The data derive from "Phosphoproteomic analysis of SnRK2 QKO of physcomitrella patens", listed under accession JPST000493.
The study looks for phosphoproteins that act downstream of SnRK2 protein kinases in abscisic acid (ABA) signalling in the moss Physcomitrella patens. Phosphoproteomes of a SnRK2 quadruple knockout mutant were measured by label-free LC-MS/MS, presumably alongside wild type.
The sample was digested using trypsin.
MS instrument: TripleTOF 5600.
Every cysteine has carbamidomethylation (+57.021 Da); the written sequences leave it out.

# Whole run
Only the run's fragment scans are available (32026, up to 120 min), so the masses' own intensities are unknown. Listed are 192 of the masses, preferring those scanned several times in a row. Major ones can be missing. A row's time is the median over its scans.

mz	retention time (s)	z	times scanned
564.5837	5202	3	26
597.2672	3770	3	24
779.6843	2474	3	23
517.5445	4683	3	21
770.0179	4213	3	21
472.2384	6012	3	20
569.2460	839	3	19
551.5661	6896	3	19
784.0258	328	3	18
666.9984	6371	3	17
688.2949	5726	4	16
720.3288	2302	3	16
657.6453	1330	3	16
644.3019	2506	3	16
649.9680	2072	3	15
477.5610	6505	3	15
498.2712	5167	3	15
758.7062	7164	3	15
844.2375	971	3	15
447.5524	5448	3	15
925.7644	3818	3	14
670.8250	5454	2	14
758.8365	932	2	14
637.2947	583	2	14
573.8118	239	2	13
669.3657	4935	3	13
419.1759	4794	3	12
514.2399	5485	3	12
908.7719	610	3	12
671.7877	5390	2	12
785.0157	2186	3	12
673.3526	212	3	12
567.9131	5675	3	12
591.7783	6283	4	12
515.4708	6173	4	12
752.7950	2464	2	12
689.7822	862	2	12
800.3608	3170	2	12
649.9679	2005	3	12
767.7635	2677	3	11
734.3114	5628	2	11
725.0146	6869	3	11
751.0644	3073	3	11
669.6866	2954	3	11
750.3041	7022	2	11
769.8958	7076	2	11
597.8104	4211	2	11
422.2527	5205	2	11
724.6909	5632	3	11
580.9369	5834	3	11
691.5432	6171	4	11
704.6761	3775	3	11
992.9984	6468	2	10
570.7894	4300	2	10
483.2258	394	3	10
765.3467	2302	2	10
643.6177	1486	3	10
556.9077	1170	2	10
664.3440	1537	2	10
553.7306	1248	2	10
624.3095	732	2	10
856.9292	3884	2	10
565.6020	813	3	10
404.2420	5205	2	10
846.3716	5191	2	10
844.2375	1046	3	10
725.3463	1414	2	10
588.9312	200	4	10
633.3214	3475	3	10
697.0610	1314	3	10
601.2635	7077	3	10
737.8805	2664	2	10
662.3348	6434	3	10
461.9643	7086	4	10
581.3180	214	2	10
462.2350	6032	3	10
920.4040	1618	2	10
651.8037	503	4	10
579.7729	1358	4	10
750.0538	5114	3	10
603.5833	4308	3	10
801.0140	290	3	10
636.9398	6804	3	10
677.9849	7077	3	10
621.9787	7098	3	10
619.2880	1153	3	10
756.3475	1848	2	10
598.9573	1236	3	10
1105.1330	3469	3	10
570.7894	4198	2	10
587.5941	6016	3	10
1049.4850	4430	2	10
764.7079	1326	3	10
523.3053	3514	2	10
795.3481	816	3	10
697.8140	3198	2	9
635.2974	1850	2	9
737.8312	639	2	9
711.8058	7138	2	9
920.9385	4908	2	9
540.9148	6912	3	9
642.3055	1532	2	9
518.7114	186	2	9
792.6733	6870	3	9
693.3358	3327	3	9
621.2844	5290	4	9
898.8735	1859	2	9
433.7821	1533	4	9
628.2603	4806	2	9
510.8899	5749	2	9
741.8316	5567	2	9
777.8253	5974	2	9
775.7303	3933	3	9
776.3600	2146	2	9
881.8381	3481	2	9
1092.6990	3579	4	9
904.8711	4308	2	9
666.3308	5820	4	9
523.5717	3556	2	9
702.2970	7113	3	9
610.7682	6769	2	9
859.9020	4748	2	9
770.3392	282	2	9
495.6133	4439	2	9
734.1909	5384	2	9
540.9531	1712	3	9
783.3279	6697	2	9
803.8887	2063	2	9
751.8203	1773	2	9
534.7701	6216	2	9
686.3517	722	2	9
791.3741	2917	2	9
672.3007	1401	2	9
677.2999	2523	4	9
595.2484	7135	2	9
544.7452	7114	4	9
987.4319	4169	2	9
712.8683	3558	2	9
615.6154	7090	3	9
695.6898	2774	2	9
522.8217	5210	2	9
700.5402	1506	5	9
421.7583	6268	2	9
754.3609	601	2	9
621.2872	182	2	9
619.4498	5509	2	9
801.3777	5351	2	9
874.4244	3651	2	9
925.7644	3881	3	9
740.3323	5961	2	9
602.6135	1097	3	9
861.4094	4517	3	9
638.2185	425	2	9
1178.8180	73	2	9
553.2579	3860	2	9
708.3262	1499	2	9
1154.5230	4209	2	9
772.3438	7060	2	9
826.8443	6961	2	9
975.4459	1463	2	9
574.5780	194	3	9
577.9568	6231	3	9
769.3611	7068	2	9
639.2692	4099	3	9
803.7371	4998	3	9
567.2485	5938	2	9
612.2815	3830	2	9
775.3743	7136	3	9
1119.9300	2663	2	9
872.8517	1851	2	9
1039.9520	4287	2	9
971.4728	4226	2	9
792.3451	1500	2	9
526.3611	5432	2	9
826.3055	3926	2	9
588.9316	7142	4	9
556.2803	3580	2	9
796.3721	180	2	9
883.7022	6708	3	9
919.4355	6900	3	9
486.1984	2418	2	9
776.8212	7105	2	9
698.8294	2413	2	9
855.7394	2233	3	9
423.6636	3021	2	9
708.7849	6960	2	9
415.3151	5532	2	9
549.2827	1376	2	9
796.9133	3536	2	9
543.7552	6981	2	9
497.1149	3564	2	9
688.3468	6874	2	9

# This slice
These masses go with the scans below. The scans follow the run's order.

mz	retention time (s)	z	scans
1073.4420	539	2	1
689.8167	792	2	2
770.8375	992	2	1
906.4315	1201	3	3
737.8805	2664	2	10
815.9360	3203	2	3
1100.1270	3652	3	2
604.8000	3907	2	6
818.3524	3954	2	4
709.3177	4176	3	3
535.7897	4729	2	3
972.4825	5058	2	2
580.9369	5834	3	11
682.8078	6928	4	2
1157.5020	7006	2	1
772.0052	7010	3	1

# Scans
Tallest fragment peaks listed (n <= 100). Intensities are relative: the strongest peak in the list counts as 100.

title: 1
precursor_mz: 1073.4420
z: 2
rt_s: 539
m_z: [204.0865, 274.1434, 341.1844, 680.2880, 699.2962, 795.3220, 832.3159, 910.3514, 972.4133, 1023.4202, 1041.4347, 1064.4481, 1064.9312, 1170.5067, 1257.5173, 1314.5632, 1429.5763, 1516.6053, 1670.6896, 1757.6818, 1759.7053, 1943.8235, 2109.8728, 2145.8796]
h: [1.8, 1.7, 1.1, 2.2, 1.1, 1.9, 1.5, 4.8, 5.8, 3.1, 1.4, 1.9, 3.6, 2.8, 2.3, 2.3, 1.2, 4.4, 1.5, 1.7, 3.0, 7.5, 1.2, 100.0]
Sequence: EGTVDQSDGSFLDDEQM[+15.9949]EK [almost certain, 99%]
Matched peaks:
680.29 y5
699.30 b7-H2O
795.32 y6
832.32 b8
910.35 y7
1023.42 y8
1041.43 prec-CH4SO^2
1064.45 prec-H2O^2
1064.93 prec-NH3^2
1170.51 y9
1257.52 y10
1314.56 y11
1429.58 y12
1516.61 y13
1759.71 y15
2145.88 prec

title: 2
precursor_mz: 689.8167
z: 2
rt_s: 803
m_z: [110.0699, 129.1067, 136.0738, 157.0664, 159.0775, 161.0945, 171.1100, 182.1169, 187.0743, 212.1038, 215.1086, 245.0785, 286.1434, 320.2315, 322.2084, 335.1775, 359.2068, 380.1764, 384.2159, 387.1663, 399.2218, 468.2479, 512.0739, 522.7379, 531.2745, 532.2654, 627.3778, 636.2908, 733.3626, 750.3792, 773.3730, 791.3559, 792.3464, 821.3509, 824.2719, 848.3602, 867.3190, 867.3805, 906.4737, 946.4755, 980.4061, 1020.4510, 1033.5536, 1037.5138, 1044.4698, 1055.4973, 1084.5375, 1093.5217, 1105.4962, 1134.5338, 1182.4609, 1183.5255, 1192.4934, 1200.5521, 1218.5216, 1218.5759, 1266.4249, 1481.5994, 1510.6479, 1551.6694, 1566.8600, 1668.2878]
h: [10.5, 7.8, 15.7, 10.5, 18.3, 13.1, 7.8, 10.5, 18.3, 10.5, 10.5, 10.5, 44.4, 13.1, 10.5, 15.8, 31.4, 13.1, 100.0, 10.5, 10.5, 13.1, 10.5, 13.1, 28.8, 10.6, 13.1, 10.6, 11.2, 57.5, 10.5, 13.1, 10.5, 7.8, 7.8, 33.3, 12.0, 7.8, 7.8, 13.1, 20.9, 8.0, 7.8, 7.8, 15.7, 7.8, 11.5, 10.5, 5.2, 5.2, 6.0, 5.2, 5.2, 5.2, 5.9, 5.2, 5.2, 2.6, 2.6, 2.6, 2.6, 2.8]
Sequence: DAVIS[+79.9663]PNAPVSSAA [almost certain, 99%]
Matched peaks:
159.08 a2
161.09 y2
187.07 b2
286.14 b3
399.22 b4
468.25 b5-H3PO4
531.27 y6
750.38 b8-H3PO4
848.36 b8
980.41 y10
1044.47 b10
1200.55 b12-H2O
1218.52 b12

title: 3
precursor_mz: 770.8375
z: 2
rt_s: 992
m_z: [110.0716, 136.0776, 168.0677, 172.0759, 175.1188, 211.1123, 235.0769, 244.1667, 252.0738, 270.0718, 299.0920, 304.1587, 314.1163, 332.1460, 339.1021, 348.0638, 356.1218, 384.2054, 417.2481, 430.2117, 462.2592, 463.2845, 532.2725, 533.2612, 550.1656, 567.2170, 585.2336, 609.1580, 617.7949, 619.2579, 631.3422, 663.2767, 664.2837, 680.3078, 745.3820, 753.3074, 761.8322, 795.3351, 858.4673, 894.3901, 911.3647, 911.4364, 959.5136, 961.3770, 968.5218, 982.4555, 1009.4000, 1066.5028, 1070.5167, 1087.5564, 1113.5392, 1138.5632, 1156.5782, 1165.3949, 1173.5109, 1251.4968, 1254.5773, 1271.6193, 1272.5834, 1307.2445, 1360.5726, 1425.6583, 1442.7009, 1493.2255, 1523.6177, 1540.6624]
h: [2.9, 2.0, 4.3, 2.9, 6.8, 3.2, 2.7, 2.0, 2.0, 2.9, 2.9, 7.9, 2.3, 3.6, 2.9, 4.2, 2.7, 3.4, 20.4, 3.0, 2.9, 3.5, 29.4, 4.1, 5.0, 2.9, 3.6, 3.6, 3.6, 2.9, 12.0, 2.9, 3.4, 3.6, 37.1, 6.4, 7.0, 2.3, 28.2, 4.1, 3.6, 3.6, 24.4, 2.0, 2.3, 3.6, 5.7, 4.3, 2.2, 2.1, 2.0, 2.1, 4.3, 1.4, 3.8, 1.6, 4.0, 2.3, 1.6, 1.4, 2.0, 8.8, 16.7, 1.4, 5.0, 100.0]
Sequence: GNDS[+79.9663]QTLNVDLER [almost certain, 99%]
Matched peaks:
175.12 y1
270.07 b3-NH3
304.16 y2
356.12 b4-H3PO4
417.25 y3
532.27 y4
585.23 b6-H3PO4
631.34 y5
745.38 y6
761.83 prec-H2O^2
858.47 y7
959.51 y8
1009.40 b9
1254.58 y10
1271.62 y11-H3PO4
1540.66 prec

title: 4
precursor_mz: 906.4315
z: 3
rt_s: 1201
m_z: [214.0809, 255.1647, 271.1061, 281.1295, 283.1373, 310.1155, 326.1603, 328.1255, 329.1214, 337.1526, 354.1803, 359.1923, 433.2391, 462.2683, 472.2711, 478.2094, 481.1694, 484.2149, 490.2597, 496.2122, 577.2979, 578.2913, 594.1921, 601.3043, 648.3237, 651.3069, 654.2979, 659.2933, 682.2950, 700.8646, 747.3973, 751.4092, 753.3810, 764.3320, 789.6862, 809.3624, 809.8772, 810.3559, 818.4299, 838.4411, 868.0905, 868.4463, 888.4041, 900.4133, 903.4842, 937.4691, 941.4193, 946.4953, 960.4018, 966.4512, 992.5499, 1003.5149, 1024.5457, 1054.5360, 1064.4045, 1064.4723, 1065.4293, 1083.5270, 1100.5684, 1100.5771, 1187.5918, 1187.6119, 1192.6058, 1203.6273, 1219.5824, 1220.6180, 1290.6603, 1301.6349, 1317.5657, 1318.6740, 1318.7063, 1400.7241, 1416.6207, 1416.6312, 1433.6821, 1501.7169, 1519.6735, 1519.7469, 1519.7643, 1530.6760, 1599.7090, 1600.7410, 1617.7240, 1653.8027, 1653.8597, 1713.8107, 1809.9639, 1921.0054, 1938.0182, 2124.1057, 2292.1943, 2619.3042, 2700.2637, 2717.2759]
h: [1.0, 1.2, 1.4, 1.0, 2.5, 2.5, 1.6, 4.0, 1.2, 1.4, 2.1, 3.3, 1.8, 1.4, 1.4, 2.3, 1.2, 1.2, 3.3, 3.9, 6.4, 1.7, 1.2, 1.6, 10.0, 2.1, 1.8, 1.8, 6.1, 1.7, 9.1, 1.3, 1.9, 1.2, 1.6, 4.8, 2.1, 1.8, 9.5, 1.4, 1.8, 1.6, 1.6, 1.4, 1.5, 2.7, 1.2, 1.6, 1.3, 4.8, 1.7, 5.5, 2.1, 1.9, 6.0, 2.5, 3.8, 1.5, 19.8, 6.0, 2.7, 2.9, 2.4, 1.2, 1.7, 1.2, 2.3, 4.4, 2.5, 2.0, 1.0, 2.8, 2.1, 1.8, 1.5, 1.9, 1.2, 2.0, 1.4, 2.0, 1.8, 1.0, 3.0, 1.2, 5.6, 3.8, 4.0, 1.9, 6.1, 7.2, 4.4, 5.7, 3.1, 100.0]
Sequence: S[+79.9663]GSGGPAWQRPGVVNSPGQAVASGSQAK [about even, 55%]; or SGS[+79.9663]GGPAWQRPGVVNSPGQAVASGSQAK [about even, 45%]
Too few site-determining ions to place the modification firmly.
Matched peaks for the first candidate:
214.08 b3-H3PO4
271.11 b4-H3PO4
328.13 b5-H3PO4
354.18 internal-PGQA
433.24 y4
490.26 y5
496.21 b7-H3PO4
577.30 y6
594.19 b7
648.32 y7
659.29 b13^2
682.30 b8-H3PO4
700.86 y15^2
747.40 y8
809.36 b16^2
810.36 b9-H3PO4
818.43 y9
900.41 prec-H2O^3
941.42 b19-H2O^2
946.50 y10
966.45 b10-H3PO4
1003.51 y11
1083.53 y12-NH3
1100.57 y12
1187.59 y13
1203.63 y25^2
1219.58 b13-H3PO4
1301.63 y14
1317.57 b13
1318.67 b14-H3PO4
1400.72 y15
1416.63 b14
1519.75 b16-H3PO4
1530.68 b15
1599.71 b16-H2O
1617.72 b16
1653.86 y18
1809.96 y19
1921.01 y20-NH3
1938.02 y20
2124.11 y21
2292.19 y23
2717.28 prec

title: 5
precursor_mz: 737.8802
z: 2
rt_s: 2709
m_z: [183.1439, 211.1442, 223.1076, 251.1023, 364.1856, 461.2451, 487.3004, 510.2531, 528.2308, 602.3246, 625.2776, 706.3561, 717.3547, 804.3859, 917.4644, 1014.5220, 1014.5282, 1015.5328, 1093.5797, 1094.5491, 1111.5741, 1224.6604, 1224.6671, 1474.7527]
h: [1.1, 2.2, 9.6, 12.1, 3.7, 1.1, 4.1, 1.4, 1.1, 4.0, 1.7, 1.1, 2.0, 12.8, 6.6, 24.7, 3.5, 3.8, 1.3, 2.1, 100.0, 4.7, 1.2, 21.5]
Sequence: SYLPPLSDDQIAR [almost certain, 99%]
Matched peaks:
211.14 internal-LP
223.11 a2
251.10 b2
364.19 b3
461.25 b4
487.30 y4
510.25 internal-PPLSD
528.23 internal-PLSDD
602.32 y5
717.35 y6
804.39 y7
917.46 y8
1014.52 y9
1015.53 y9 13C
1093.58 y10-H2O
1094.55 y10-NH3
1111.57 y10
1224.66 y11
1474.75 prec

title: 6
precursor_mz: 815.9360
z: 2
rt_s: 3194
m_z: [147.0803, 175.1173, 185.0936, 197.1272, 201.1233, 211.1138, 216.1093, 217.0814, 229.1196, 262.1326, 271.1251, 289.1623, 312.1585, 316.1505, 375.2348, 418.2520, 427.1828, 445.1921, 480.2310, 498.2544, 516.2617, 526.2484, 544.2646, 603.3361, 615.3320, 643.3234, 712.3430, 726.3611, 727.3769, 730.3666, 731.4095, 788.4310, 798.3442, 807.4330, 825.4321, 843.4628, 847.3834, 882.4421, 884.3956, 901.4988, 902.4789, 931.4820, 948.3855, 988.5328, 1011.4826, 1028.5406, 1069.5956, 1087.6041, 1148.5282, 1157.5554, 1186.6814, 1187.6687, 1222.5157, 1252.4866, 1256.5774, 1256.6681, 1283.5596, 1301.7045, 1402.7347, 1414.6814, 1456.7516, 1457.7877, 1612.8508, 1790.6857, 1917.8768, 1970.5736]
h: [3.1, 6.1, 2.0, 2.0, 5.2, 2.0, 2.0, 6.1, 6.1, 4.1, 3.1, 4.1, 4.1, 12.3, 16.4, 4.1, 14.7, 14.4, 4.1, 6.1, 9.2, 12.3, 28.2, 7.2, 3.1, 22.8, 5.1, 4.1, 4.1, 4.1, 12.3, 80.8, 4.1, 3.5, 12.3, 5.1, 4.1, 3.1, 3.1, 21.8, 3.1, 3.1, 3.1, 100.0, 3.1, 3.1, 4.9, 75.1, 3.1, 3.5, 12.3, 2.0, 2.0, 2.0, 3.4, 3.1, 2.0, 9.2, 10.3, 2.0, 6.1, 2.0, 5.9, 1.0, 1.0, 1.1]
Sequence: EVTDVVSIGQEVTVR [almost certain, 99%]
Matched peaks:
175.12 y1
201.12 a2
217.08 internal-TD
229.12 b2
312.16 b3-H2O
316.15 internal-VTD
375.23 y3
427.18 b4-H2O
445.19 b4
516.26 a5
526.25 b5-H2O
544.26 b5
603.34 y5
615.33 a6
643.32 b6
712.34 b7-H2O
730.37 b7
731.41 y6
788.43 y7
807.43 prec-NH3^2
825.43 b8-H2O
882.44 b9-H2O
901.50 y8
988.53 y9
1011.48 b10-NH3
1028.54 b10
1069.60 y10-H2O
1087.60 y10
1157.56 b11
1186.68 y11
1301.70 y12
1402.73 y13
1456.75 b14

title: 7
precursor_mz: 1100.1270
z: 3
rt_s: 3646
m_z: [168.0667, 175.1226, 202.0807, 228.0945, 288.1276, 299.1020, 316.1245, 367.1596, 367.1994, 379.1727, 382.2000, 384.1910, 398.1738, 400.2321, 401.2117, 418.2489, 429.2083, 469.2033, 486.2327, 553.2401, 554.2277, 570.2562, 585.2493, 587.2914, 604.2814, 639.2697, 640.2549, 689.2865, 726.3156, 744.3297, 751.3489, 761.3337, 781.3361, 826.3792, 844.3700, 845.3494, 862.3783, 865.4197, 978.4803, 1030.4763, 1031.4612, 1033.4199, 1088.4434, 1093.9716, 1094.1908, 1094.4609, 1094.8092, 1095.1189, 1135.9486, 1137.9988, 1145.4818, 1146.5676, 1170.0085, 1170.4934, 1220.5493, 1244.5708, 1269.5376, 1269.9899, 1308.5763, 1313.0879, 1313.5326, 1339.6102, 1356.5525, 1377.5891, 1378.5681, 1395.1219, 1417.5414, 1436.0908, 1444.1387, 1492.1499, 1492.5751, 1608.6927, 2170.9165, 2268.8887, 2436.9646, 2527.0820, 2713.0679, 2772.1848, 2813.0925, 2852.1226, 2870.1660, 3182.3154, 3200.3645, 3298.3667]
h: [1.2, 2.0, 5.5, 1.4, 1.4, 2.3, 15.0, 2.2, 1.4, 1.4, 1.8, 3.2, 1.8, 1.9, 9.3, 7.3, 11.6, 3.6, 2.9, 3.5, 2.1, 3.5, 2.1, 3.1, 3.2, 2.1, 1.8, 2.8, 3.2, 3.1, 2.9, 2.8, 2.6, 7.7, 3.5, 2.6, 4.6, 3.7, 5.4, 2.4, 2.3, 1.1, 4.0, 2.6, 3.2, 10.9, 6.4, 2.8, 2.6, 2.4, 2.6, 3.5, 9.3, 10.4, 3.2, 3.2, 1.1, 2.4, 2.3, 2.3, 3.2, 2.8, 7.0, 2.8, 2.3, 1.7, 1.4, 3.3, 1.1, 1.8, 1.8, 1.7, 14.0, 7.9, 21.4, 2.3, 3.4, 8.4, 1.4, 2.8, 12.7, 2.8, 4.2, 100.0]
Sequence: SNNIGTSSTPAPYM[+15.9949]EGNSDDVS[+79.9663]LNFEHYR [highly likely, 95%]
Matched peaks:
202.08 b2
288.13 a3
299.10 b3-NH3
316.12 b3
367.20 internal-TPAP
401.21 a4
429.21 b4
469.20 b5-NH3
486.23 b5
570.26 b6-NH3
604.28 y4
744.33 b8-NH3
751.35 y5
761.33 b8
844.37 b9-H2O
845.35 b9-NH3
862.38 b9
978.48 y7
1030.48 b11
1094.46 prec-NH3^3
1145.48 y8
1146.57 y9-H3PO4
1170.01 y20-H3PO4^2
1220.55 y21-H3PO4^2
1244.57 y9
1269.54 y21^2
1356.55 y23^2
1492.15 y26^2
2170.92 y18-H3PO4
2268.89 y18
2436.96 y20
2527.08 y22-H3PO4
2772.18 y25-H3PO4
2813.09 y24
2852.12 y25-H2O
2870.17 y25
3298.37 prec

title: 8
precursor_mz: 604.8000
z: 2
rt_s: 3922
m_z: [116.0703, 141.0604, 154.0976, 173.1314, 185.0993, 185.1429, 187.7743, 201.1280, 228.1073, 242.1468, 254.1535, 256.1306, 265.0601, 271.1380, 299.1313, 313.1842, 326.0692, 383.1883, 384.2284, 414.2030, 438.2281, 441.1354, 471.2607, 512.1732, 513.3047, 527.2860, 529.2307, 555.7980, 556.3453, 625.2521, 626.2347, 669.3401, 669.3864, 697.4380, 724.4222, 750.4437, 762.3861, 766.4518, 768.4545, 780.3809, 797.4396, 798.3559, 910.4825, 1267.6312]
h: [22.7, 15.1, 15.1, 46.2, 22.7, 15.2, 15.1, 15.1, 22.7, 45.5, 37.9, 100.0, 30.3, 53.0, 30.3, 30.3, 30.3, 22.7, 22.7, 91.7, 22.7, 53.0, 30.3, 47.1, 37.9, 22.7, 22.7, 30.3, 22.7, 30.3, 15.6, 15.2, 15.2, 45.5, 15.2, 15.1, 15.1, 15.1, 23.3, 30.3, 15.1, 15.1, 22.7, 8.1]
Sequence: SIIQAAIASAS[+79.9663]P [almost certain, 98%]
Matched peaks:
116.07 y1
173.13 a2
242.15 internal-IQ
256.13 y3-H3PO4
265.06 y2-H2O
271.14 internal-QAA
313.18 internal-IQA
414.20 y5-H3PO4
441.14 y4
512.17 y5
513.30 b5
527.29 y6-H3PO4
625.25 y6
697.44 b7
750.44 b8-H2O
768.45 b8
910.48 y10-H3PO4

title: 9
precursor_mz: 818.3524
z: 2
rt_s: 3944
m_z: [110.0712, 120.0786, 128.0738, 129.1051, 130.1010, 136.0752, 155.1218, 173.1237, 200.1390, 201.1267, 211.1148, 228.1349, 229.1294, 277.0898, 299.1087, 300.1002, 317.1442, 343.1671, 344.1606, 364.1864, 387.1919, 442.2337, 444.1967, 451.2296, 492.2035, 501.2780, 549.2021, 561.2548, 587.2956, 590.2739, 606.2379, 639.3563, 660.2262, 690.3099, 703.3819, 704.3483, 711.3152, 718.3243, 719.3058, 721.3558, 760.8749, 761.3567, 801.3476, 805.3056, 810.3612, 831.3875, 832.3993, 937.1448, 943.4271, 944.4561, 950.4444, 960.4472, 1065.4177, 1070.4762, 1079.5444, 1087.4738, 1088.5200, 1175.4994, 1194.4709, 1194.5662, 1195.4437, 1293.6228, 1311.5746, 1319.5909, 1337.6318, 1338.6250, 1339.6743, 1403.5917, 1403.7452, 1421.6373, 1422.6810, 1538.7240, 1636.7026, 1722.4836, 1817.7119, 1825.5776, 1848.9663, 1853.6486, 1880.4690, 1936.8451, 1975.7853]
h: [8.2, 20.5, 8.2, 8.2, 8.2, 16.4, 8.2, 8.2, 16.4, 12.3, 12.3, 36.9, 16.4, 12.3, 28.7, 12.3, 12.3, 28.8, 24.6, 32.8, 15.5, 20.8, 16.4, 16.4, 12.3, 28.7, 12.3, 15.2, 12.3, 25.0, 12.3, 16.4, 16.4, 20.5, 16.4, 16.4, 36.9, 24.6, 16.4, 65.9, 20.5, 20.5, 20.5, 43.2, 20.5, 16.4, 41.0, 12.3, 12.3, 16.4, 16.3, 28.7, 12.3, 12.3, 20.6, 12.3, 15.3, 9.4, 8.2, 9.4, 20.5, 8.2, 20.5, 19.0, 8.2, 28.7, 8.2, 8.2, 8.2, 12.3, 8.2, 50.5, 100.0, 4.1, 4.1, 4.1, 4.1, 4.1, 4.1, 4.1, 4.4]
Sequence: NLDVEM[+15.9949]IQQSYT[+79.9663]V [more likely than not, 75%]; or NLDVEM[+15.9949]IQQS[+79.9663]YTV [less likely, 20%]
Too few site-determining ions to place the modification firmly.
Matched peaks for the first candidate:
136.08 immonium Y
200.14 a2
201.13 y2-H3PO4
228.13 b2
343.17 b3
364.19 y3-H3PO4
442.23 b4
549.20 y4
660.23 y5-NH3
805.31 y6
831.39 b7
1065.42 y8
1070.48 b9-NH3
1194.47 y9
1319.59 b11-H2O

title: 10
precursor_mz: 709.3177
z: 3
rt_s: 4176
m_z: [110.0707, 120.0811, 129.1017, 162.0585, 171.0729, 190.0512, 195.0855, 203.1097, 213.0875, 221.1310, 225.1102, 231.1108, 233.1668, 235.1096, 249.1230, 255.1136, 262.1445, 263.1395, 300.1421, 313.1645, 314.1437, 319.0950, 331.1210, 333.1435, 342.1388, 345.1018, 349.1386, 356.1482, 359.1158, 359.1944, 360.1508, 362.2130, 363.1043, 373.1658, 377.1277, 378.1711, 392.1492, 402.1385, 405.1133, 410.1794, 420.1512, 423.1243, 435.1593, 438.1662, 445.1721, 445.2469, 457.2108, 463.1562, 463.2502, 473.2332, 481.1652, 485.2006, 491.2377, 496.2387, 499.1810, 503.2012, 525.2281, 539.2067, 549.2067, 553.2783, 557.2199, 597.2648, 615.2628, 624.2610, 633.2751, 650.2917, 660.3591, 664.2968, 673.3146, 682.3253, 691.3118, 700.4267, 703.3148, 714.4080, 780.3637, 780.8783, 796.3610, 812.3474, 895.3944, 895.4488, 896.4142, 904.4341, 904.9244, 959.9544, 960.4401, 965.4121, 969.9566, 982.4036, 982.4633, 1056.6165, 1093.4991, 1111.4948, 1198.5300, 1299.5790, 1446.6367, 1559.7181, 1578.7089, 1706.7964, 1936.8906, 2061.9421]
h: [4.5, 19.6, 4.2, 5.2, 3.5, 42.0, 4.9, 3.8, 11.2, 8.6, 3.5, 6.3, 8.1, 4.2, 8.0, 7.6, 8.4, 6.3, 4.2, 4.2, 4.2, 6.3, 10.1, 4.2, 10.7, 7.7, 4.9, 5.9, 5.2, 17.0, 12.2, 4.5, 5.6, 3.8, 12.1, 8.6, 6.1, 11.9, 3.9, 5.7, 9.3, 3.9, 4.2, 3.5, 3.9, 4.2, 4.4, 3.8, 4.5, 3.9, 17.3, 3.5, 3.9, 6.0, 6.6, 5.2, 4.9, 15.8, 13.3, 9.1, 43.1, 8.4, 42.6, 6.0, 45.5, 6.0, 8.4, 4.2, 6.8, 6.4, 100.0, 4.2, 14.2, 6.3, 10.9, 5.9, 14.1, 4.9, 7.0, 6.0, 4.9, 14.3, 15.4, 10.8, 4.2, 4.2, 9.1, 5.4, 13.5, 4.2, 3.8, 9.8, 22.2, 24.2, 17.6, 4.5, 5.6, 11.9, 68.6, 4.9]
Sequence: [+42.0106]-M[+15.9949]ETFLFTSESVNEGHPDK [almost certain, 99%]
Matched peaks:
110.07 immonium H
120.08 immonium F
129.10 y1-H2O
162.06 a1
190.05 b1
262.14 y2
319.10 b2
333.14 y6-NH3^2
359.19 y3
392.15 a3
402.14 b3-H2O
420.15 b3
549.21 b4-H2O
553.28 y5
650.29 y12^2
664.30 y6-H2O
682.33 y6
703.31 prec-H2O^3
780.36 y14^2
796.36 y7
904.43 y16^2
959.95 y17-H2O^2
960.44 y17-NH3^2
982.46 y9
1093.50 y10-H2O
1111.49 y10
1198.53 y11
1299.58 y12
1446.64 y13
1559.72 y14
1706.80 y15
1936.89 y17

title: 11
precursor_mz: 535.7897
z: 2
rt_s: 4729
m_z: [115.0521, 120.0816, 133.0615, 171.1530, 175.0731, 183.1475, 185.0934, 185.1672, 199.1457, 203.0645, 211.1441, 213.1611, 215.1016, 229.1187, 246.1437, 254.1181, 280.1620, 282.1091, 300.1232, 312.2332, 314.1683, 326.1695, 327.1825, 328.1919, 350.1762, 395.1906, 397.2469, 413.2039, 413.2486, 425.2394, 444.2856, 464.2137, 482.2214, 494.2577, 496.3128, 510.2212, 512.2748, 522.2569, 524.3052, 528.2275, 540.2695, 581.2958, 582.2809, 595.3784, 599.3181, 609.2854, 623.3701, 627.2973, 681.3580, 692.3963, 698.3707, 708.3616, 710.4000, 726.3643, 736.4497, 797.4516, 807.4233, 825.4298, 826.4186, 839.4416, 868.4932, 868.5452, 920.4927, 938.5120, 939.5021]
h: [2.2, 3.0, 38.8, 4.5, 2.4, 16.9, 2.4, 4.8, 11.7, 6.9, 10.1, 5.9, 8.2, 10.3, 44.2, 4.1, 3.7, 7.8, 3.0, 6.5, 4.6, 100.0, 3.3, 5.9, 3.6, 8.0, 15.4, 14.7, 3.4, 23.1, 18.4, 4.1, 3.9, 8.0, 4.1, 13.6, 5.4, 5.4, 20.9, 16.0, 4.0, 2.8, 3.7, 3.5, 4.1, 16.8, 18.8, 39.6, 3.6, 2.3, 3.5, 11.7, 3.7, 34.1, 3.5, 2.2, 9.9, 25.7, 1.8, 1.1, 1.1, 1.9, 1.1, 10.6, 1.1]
Sequence: DSPLDVVVIN [almost certain, 99%]
Matched peaks:
133.06 y1
175.07 a2
183.15 internal-PL-CO
185.09 internal-SP
203.06 b2
211.14 internal-PL
213.16 internal-VI
215.10 internal-DV
229.12 y2-NH3
246.14 y2
282.11 b3-H2O
300.12 b3
314.17 internal-DVV
326.17 internal-PLD
328.19 y3-NH3
395.19 b4-H2O
413.20 b4
425.24 internal-PLDV
444.29 y4
510.22 b5-H2O
524.31 internal-PLDVV
528.23 b5
609.29 b6-H2O
623.37 internal-PLDVVV
627.30 b6
698.37 a7
708.36 b7-H2O
726.36 b7
807.42 b8-H2O
825.43 b8
920.49 b9-H2O
938.51 b9

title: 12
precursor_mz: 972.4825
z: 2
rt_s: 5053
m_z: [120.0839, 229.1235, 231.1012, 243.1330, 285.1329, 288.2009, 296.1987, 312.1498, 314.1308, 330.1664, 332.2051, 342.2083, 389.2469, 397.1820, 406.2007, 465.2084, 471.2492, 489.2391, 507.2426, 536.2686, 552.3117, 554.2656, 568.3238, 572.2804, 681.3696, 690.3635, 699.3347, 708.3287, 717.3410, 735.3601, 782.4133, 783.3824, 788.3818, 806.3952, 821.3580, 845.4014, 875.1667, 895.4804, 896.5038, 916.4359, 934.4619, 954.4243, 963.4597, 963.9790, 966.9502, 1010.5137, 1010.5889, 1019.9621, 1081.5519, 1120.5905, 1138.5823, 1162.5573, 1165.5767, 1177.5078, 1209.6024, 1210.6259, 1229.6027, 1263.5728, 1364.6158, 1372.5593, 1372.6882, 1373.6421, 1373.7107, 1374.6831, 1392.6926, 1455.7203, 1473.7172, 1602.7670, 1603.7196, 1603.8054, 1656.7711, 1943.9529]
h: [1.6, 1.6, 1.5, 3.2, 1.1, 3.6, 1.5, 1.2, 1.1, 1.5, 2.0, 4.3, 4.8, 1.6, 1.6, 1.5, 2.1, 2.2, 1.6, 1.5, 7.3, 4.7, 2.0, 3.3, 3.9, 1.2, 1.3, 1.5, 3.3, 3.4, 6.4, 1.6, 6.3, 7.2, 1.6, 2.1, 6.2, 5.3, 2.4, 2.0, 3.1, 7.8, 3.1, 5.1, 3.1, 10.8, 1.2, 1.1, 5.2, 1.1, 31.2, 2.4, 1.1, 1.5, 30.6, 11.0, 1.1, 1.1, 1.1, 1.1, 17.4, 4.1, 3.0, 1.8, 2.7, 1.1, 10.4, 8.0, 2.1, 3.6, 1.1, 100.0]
Sequence: ELVETYAGADLTEYTLR [almost certain, 99%]
Matched peaks:
243.13 b2
288.20 y2
330.17 internal-VET
342.21 b3
389.25 y3
471.25 b4
507.24 internal-LTEY
552.31 y4
681.37 y5
717.34 b6-H2O
735.36 b6
782.41 y6
788.38 b7-H2O
806.40 b7
845.40 b8-H2O
895.48 y7
916.44 b9-H2O
934.46 b9
963.46 prec-H2O^2
963.98 prec-NH3^2
1010.51 y8
1081.55 y9
1138.58 y10
1162.56 b11
1209.60 y11
1372.69 y12
1455.72 y13-H2O
1473.72 y13
1602.77 y14
1656.77 b15
1943.95 prec

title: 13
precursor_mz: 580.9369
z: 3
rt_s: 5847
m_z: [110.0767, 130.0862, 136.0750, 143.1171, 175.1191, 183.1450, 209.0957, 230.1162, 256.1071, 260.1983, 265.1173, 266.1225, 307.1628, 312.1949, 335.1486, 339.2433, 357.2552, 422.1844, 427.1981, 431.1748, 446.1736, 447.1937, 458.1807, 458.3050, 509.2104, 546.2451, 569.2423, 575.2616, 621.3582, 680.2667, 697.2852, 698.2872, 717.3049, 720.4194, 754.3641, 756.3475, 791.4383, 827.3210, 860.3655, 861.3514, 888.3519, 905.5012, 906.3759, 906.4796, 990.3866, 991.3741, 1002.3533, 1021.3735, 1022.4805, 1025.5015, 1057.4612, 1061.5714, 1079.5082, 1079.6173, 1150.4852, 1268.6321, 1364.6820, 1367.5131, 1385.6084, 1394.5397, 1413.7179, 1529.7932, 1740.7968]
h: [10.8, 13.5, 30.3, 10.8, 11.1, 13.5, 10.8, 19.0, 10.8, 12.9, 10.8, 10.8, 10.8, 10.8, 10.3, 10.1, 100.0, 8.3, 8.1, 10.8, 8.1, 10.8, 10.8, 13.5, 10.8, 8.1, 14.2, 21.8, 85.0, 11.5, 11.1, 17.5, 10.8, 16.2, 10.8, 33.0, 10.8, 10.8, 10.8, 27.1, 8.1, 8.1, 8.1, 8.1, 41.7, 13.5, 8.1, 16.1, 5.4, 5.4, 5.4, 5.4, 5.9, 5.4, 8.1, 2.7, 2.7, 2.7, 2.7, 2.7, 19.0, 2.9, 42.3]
Sequence: TQSGAHSS[+79.9663]NAVYTPLK [about even, 40%]; or TQS[+79.9663]GAHSSNAVYTPLK [less likely, 35%]; or TQSGAHS[+79.9663]SNAVYTPLK [less likely, 20%]
Too few site-determining ions to place the modification firmly.
Matched peaks for the first candidate:
130.09 y1-NH3
136.08 immonium Y
230.12 b2
260.20 y2
265.12 internal-YT
266.12 internal-GAH
335.15 b7^2
357.26 y3
427.20 b5-H2O
458.31 y4
575.26 prec-NH3^3
621.36 y5
720.42 y6
756.35 y14^2
905.50 y8
1021.37 b10
1022.48 b11-H3PO4
1061.57 y10-H3PO4
1367.51 b13-NH3
1413.72 y14-H3PO4
1740.80 prec

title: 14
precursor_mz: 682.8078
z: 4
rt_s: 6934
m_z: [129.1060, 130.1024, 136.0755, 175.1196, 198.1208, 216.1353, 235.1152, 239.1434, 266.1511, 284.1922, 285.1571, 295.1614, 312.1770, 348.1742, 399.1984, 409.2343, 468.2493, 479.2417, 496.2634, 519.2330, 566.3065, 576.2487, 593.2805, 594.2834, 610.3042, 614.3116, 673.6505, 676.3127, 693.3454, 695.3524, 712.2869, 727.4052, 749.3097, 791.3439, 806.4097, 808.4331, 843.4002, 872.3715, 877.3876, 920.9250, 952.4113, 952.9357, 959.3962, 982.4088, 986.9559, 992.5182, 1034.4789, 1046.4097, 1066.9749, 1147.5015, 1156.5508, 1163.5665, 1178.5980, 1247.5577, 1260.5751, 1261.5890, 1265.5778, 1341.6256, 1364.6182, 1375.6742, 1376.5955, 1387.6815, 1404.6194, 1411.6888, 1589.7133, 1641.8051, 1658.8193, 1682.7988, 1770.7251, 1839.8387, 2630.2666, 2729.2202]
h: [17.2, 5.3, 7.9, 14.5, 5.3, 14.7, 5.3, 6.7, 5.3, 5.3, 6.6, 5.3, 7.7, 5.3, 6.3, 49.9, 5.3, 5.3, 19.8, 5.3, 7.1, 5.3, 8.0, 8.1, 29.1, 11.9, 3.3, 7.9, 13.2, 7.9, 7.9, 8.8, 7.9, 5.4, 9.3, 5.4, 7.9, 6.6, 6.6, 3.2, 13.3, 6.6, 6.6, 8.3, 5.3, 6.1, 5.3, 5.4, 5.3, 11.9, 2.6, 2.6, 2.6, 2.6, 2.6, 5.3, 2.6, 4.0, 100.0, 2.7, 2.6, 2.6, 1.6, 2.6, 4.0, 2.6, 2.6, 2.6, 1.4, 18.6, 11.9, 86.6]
Sequence: SKS[+79.9663]TLDLPTRPNEYSSDM[+15.9949]NSPHR [more likely than not, 70%]; or SKST[+79.9663]LDLPTRPNEYSSDM[+15.9949]NSPHR [less likely, 15%]; or S[+79.9663]KSTLDLPTRPNEYSSDM[+15.9949]NSPHR [less likely, 10%]
Too few site-determining ions to place the modification firmly.
Matched peaks for the first candidate:
136.08 immonium Y
175.12 y1
198.12 b2-H2O
216.14 b2
285.16 b3-H3PO4
312.18 y2
409.23 y3
479.24 y4-NH3
496.26 y4
566.31 internal-PTRPN
593.28 y5-NH3
610.30 y5
614.31 b6-H3PO4
693.35 y6-CH4SO
695.35 internal-PTRPNE
712.29 b6
727.41 b7-H3PO4
872.37 y7
952.41 y16^2
959.40 y8
1682.80 b14
1839.84 b16-NH3

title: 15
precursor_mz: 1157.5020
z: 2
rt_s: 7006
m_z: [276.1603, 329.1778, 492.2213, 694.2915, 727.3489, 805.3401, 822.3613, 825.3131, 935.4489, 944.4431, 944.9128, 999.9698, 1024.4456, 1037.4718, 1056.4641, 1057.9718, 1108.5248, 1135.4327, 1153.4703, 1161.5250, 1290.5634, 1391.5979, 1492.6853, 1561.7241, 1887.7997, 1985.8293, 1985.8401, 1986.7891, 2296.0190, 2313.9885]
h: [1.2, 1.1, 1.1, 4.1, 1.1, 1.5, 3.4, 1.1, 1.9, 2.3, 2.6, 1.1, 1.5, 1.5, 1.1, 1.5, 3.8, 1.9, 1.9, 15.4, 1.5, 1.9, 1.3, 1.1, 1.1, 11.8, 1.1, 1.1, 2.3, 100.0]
Sequence: SLQPTQS[+79.9663]TTEPEIQSDESEK [about even, 45%]; or SLQPT[+79.9663]QSTTEPEIQSDESEK [less likely, 35%]
Too few site-determining ions to place the modification firmly.
Matched peaks for the first candidate:
276.16 y2
329.18 b3
492.22 y4
694.29 y6
822.36 y7
935.45 y8
944.44 y17-H3PO4^2
1024.45 b9
1108.52 prec-H3PO4^2
1153.47 b10
1161.53 y10
1290.56 y11
1391.60 y12
1492.69 b13
1985.83 y17

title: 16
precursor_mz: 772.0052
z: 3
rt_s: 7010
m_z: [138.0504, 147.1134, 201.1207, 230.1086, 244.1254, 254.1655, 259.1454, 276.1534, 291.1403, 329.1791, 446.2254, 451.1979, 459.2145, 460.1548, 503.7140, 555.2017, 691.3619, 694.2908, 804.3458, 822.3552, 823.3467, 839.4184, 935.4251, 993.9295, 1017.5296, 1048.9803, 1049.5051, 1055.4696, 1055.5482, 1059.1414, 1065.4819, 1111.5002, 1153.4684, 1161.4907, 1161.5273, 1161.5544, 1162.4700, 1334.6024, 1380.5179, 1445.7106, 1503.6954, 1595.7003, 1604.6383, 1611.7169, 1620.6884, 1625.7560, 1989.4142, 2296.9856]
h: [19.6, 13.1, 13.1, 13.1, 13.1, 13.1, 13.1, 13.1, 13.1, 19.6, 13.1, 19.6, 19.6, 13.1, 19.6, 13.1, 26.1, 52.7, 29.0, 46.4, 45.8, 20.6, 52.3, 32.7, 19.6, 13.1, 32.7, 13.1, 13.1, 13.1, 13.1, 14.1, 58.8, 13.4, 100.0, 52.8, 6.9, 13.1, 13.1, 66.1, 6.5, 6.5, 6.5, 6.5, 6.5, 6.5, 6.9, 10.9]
Sequence: SLQPTQS[+79.9663]TTEPEIQSDESEK [less likely, 35%]; or SLQPT[+79.9663]QSTTEPEIQSDESEK [less likely, 20%]; or SLQPTQST[+79.9663]TEPEIQSDESEK [less likely, 15%]; or SLQPTQSTT[+79.9663]EPEIQSDESEK [less likely, 15%]
Too few site-determining ions to place the modification firmly.
Matched peaks for the first candidate:
147.11 y1
201.12 b2
276.15 y2
329.18 b3
459.21 y8-H2O^2
694.29 y6
804.35 y7-H2O
822.36 b7
935.43 y8
1153.47 b10
1161.53 y10
1620.69 b14

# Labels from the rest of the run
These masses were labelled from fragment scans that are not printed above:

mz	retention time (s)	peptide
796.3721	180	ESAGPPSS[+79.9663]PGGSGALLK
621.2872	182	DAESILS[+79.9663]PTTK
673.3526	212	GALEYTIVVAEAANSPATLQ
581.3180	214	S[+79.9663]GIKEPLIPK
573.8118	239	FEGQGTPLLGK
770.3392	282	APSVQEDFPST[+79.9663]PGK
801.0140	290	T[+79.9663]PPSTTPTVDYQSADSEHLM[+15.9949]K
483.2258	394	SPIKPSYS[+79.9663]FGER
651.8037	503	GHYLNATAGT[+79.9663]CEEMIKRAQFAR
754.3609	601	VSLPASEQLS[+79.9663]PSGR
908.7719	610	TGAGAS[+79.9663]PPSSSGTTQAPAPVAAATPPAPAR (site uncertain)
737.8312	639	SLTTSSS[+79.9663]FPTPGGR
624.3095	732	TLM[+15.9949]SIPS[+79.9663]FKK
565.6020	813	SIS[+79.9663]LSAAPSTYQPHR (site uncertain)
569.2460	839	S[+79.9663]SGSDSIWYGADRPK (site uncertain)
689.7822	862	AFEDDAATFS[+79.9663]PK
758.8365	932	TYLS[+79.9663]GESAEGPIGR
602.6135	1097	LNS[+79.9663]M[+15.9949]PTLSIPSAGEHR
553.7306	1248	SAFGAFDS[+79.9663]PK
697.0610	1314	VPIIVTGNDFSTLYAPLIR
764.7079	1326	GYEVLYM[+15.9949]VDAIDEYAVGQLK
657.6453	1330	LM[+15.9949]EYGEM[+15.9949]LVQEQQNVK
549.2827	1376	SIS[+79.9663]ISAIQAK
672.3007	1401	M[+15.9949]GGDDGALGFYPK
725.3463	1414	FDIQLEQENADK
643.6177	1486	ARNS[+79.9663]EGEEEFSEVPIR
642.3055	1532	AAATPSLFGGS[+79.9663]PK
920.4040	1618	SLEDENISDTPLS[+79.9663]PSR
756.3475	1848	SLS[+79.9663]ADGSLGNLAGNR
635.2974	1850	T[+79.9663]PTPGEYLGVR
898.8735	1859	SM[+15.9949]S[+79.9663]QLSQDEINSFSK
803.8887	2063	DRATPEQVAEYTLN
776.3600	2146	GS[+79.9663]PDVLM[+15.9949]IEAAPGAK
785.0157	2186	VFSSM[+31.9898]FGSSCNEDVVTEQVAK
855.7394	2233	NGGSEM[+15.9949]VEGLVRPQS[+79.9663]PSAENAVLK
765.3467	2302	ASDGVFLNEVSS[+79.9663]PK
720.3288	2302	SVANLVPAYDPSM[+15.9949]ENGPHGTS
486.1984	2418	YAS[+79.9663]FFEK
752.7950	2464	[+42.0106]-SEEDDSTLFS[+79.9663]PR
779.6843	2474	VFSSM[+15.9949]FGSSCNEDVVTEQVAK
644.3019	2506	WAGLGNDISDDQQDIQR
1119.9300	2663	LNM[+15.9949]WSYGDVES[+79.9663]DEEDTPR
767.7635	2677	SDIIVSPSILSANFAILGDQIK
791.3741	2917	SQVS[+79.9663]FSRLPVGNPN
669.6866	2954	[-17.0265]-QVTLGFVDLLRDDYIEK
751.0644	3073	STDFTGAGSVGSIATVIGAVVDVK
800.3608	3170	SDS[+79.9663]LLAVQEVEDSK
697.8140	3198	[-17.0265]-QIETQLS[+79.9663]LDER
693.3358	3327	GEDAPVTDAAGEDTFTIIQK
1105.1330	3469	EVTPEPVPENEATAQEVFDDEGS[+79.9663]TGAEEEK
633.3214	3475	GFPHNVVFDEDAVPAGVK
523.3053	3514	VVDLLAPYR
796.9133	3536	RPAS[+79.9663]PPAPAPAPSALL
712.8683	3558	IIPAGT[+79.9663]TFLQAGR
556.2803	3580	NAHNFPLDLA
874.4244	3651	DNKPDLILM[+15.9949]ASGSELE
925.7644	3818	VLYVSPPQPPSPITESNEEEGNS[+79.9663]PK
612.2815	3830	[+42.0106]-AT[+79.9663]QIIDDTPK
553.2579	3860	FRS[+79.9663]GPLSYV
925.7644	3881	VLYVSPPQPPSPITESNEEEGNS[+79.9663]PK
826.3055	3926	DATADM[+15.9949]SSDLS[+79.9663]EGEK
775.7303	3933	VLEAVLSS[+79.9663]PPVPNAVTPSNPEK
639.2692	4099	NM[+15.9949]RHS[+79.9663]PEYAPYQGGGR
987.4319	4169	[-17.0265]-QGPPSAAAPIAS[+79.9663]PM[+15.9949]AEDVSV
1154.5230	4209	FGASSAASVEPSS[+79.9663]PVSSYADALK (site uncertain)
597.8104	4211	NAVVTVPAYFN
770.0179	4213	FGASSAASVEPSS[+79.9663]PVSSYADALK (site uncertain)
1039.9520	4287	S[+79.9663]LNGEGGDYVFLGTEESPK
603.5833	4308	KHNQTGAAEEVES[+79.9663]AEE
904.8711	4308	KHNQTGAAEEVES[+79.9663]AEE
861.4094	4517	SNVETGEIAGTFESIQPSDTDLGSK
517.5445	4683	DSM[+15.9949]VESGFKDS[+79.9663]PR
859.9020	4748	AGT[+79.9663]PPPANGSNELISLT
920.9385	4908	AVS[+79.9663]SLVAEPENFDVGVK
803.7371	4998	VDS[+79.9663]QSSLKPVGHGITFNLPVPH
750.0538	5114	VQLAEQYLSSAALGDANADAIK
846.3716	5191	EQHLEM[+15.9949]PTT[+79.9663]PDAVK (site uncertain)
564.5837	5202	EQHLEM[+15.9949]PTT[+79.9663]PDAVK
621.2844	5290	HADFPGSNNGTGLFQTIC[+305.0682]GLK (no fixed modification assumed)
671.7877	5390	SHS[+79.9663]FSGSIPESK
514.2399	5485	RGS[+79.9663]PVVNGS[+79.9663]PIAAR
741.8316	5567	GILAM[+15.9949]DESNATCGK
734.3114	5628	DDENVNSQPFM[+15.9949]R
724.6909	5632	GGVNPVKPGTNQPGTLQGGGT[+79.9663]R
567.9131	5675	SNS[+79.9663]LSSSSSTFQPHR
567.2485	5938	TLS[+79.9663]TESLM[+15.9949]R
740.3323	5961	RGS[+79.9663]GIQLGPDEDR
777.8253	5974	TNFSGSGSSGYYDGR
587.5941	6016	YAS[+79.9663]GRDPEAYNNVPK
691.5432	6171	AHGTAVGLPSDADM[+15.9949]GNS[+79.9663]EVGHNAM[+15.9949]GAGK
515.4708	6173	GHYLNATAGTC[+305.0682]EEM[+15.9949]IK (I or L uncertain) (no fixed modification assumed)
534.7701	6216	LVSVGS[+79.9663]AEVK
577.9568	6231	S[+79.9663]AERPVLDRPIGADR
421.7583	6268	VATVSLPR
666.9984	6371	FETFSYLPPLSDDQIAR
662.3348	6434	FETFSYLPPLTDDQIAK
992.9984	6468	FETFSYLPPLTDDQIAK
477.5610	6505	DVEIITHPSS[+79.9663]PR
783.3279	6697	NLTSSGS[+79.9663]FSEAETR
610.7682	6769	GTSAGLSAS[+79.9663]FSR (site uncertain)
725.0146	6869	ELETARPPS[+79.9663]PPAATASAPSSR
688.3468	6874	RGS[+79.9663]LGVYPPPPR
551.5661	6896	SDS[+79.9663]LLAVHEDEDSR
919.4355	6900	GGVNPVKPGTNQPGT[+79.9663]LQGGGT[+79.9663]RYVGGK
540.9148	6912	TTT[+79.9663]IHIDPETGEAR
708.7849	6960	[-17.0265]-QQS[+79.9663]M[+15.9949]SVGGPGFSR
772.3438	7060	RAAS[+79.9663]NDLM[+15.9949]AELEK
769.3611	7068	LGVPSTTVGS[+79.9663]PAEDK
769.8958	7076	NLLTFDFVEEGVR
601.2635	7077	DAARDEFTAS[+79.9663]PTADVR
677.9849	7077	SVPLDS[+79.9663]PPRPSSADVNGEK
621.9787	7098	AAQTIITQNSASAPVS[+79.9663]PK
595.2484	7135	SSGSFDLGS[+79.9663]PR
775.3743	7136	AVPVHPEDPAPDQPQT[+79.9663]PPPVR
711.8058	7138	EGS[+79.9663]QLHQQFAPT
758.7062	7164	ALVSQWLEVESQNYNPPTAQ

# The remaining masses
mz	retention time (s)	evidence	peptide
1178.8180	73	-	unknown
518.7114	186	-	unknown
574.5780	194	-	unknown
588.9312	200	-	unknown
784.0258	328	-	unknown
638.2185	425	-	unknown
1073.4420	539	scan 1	EGTVDQSDGSFLDDEQM[+15.9949]EK
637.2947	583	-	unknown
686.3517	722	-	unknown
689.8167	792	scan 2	DAVIS[+79.9663]PNAPVSSAA
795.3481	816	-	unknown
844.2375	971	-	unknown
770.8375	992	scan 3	GNDS[+79.9663]QTLNVDLER
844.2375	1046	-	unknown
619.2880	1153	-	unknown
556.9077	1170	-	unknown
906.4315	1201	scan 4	S[+79.9663]GSGGPAWQRPGVVNSPGQAVASGSQAK (site uncertain)
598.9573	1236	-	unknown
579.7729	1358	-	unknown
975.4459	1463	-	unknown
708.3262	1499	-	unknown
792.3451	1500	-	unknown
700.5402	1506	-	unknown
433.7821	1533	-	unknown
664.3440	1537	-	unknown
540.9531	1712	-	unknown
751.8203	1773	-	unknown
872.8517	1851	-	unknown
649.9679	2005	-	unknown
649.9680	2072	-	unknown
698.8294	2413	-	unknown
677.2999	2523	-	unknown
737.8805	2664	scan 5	SYLPPLSDDQIAR
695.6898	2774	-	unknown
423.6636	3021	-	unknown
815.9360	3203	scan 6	EVTDVVSIGQEVTVR
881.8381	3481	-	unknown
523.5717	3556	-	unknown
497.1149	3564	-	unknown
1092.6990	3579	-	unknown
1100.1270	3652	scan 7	SNNIGTSSTPAPYM[+15.9949]EGNSDDVS[+79.9663]LNFEHYR
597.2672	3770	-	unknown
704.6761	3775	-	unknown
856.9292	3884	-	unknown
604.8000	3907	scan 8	SIIQAAIASAS[+79.9663]P
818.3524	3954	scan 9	NLDVEM[+15.9949]IQQSYT[+79.9663]V (site uncertain)
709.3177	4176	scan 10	[+42.0106]-M[+15.9949]ETFLFTSESVNEGHPDK
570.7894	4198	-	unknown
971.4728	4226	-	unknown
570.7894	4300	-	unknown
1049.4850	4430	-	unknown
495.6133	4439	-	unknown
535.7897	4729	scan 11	DSPLDVVVIN
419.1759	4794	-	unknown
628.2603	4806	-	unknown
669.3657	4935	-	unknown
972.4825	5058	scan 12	ELVETYAGADLTEYTLR
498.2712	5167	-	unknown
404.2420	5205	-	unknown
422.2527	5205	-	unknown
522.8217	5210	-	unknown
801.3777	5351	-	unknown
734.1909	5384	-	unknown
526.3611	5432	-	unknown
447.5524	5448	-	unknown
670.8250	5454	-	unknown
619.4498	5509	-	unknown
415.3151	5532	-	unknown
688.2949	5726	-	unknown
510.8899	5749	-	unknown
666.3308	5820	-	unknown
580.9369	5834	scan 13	TQSGAHSS[+79.9663]NAVYTPLK (site uncertain)
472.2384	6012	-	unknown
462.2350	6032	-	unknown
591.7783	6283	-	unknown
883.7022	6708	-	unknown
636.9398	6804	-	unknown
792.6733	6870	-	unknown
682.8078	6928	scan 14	SKS[+79.9663]TLDLPTRPNEYSSDM[+15.9949]NSPHR (site uncertain)
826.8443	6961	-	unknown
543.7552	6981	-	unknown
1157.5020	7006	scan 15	SLQPTQS[+79.9663]TTEPEIQSDESEK (site uncertain)
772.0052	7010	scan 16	SLQPTQS[+79.9663]TTEPEIQSDESEK (site uncertain)
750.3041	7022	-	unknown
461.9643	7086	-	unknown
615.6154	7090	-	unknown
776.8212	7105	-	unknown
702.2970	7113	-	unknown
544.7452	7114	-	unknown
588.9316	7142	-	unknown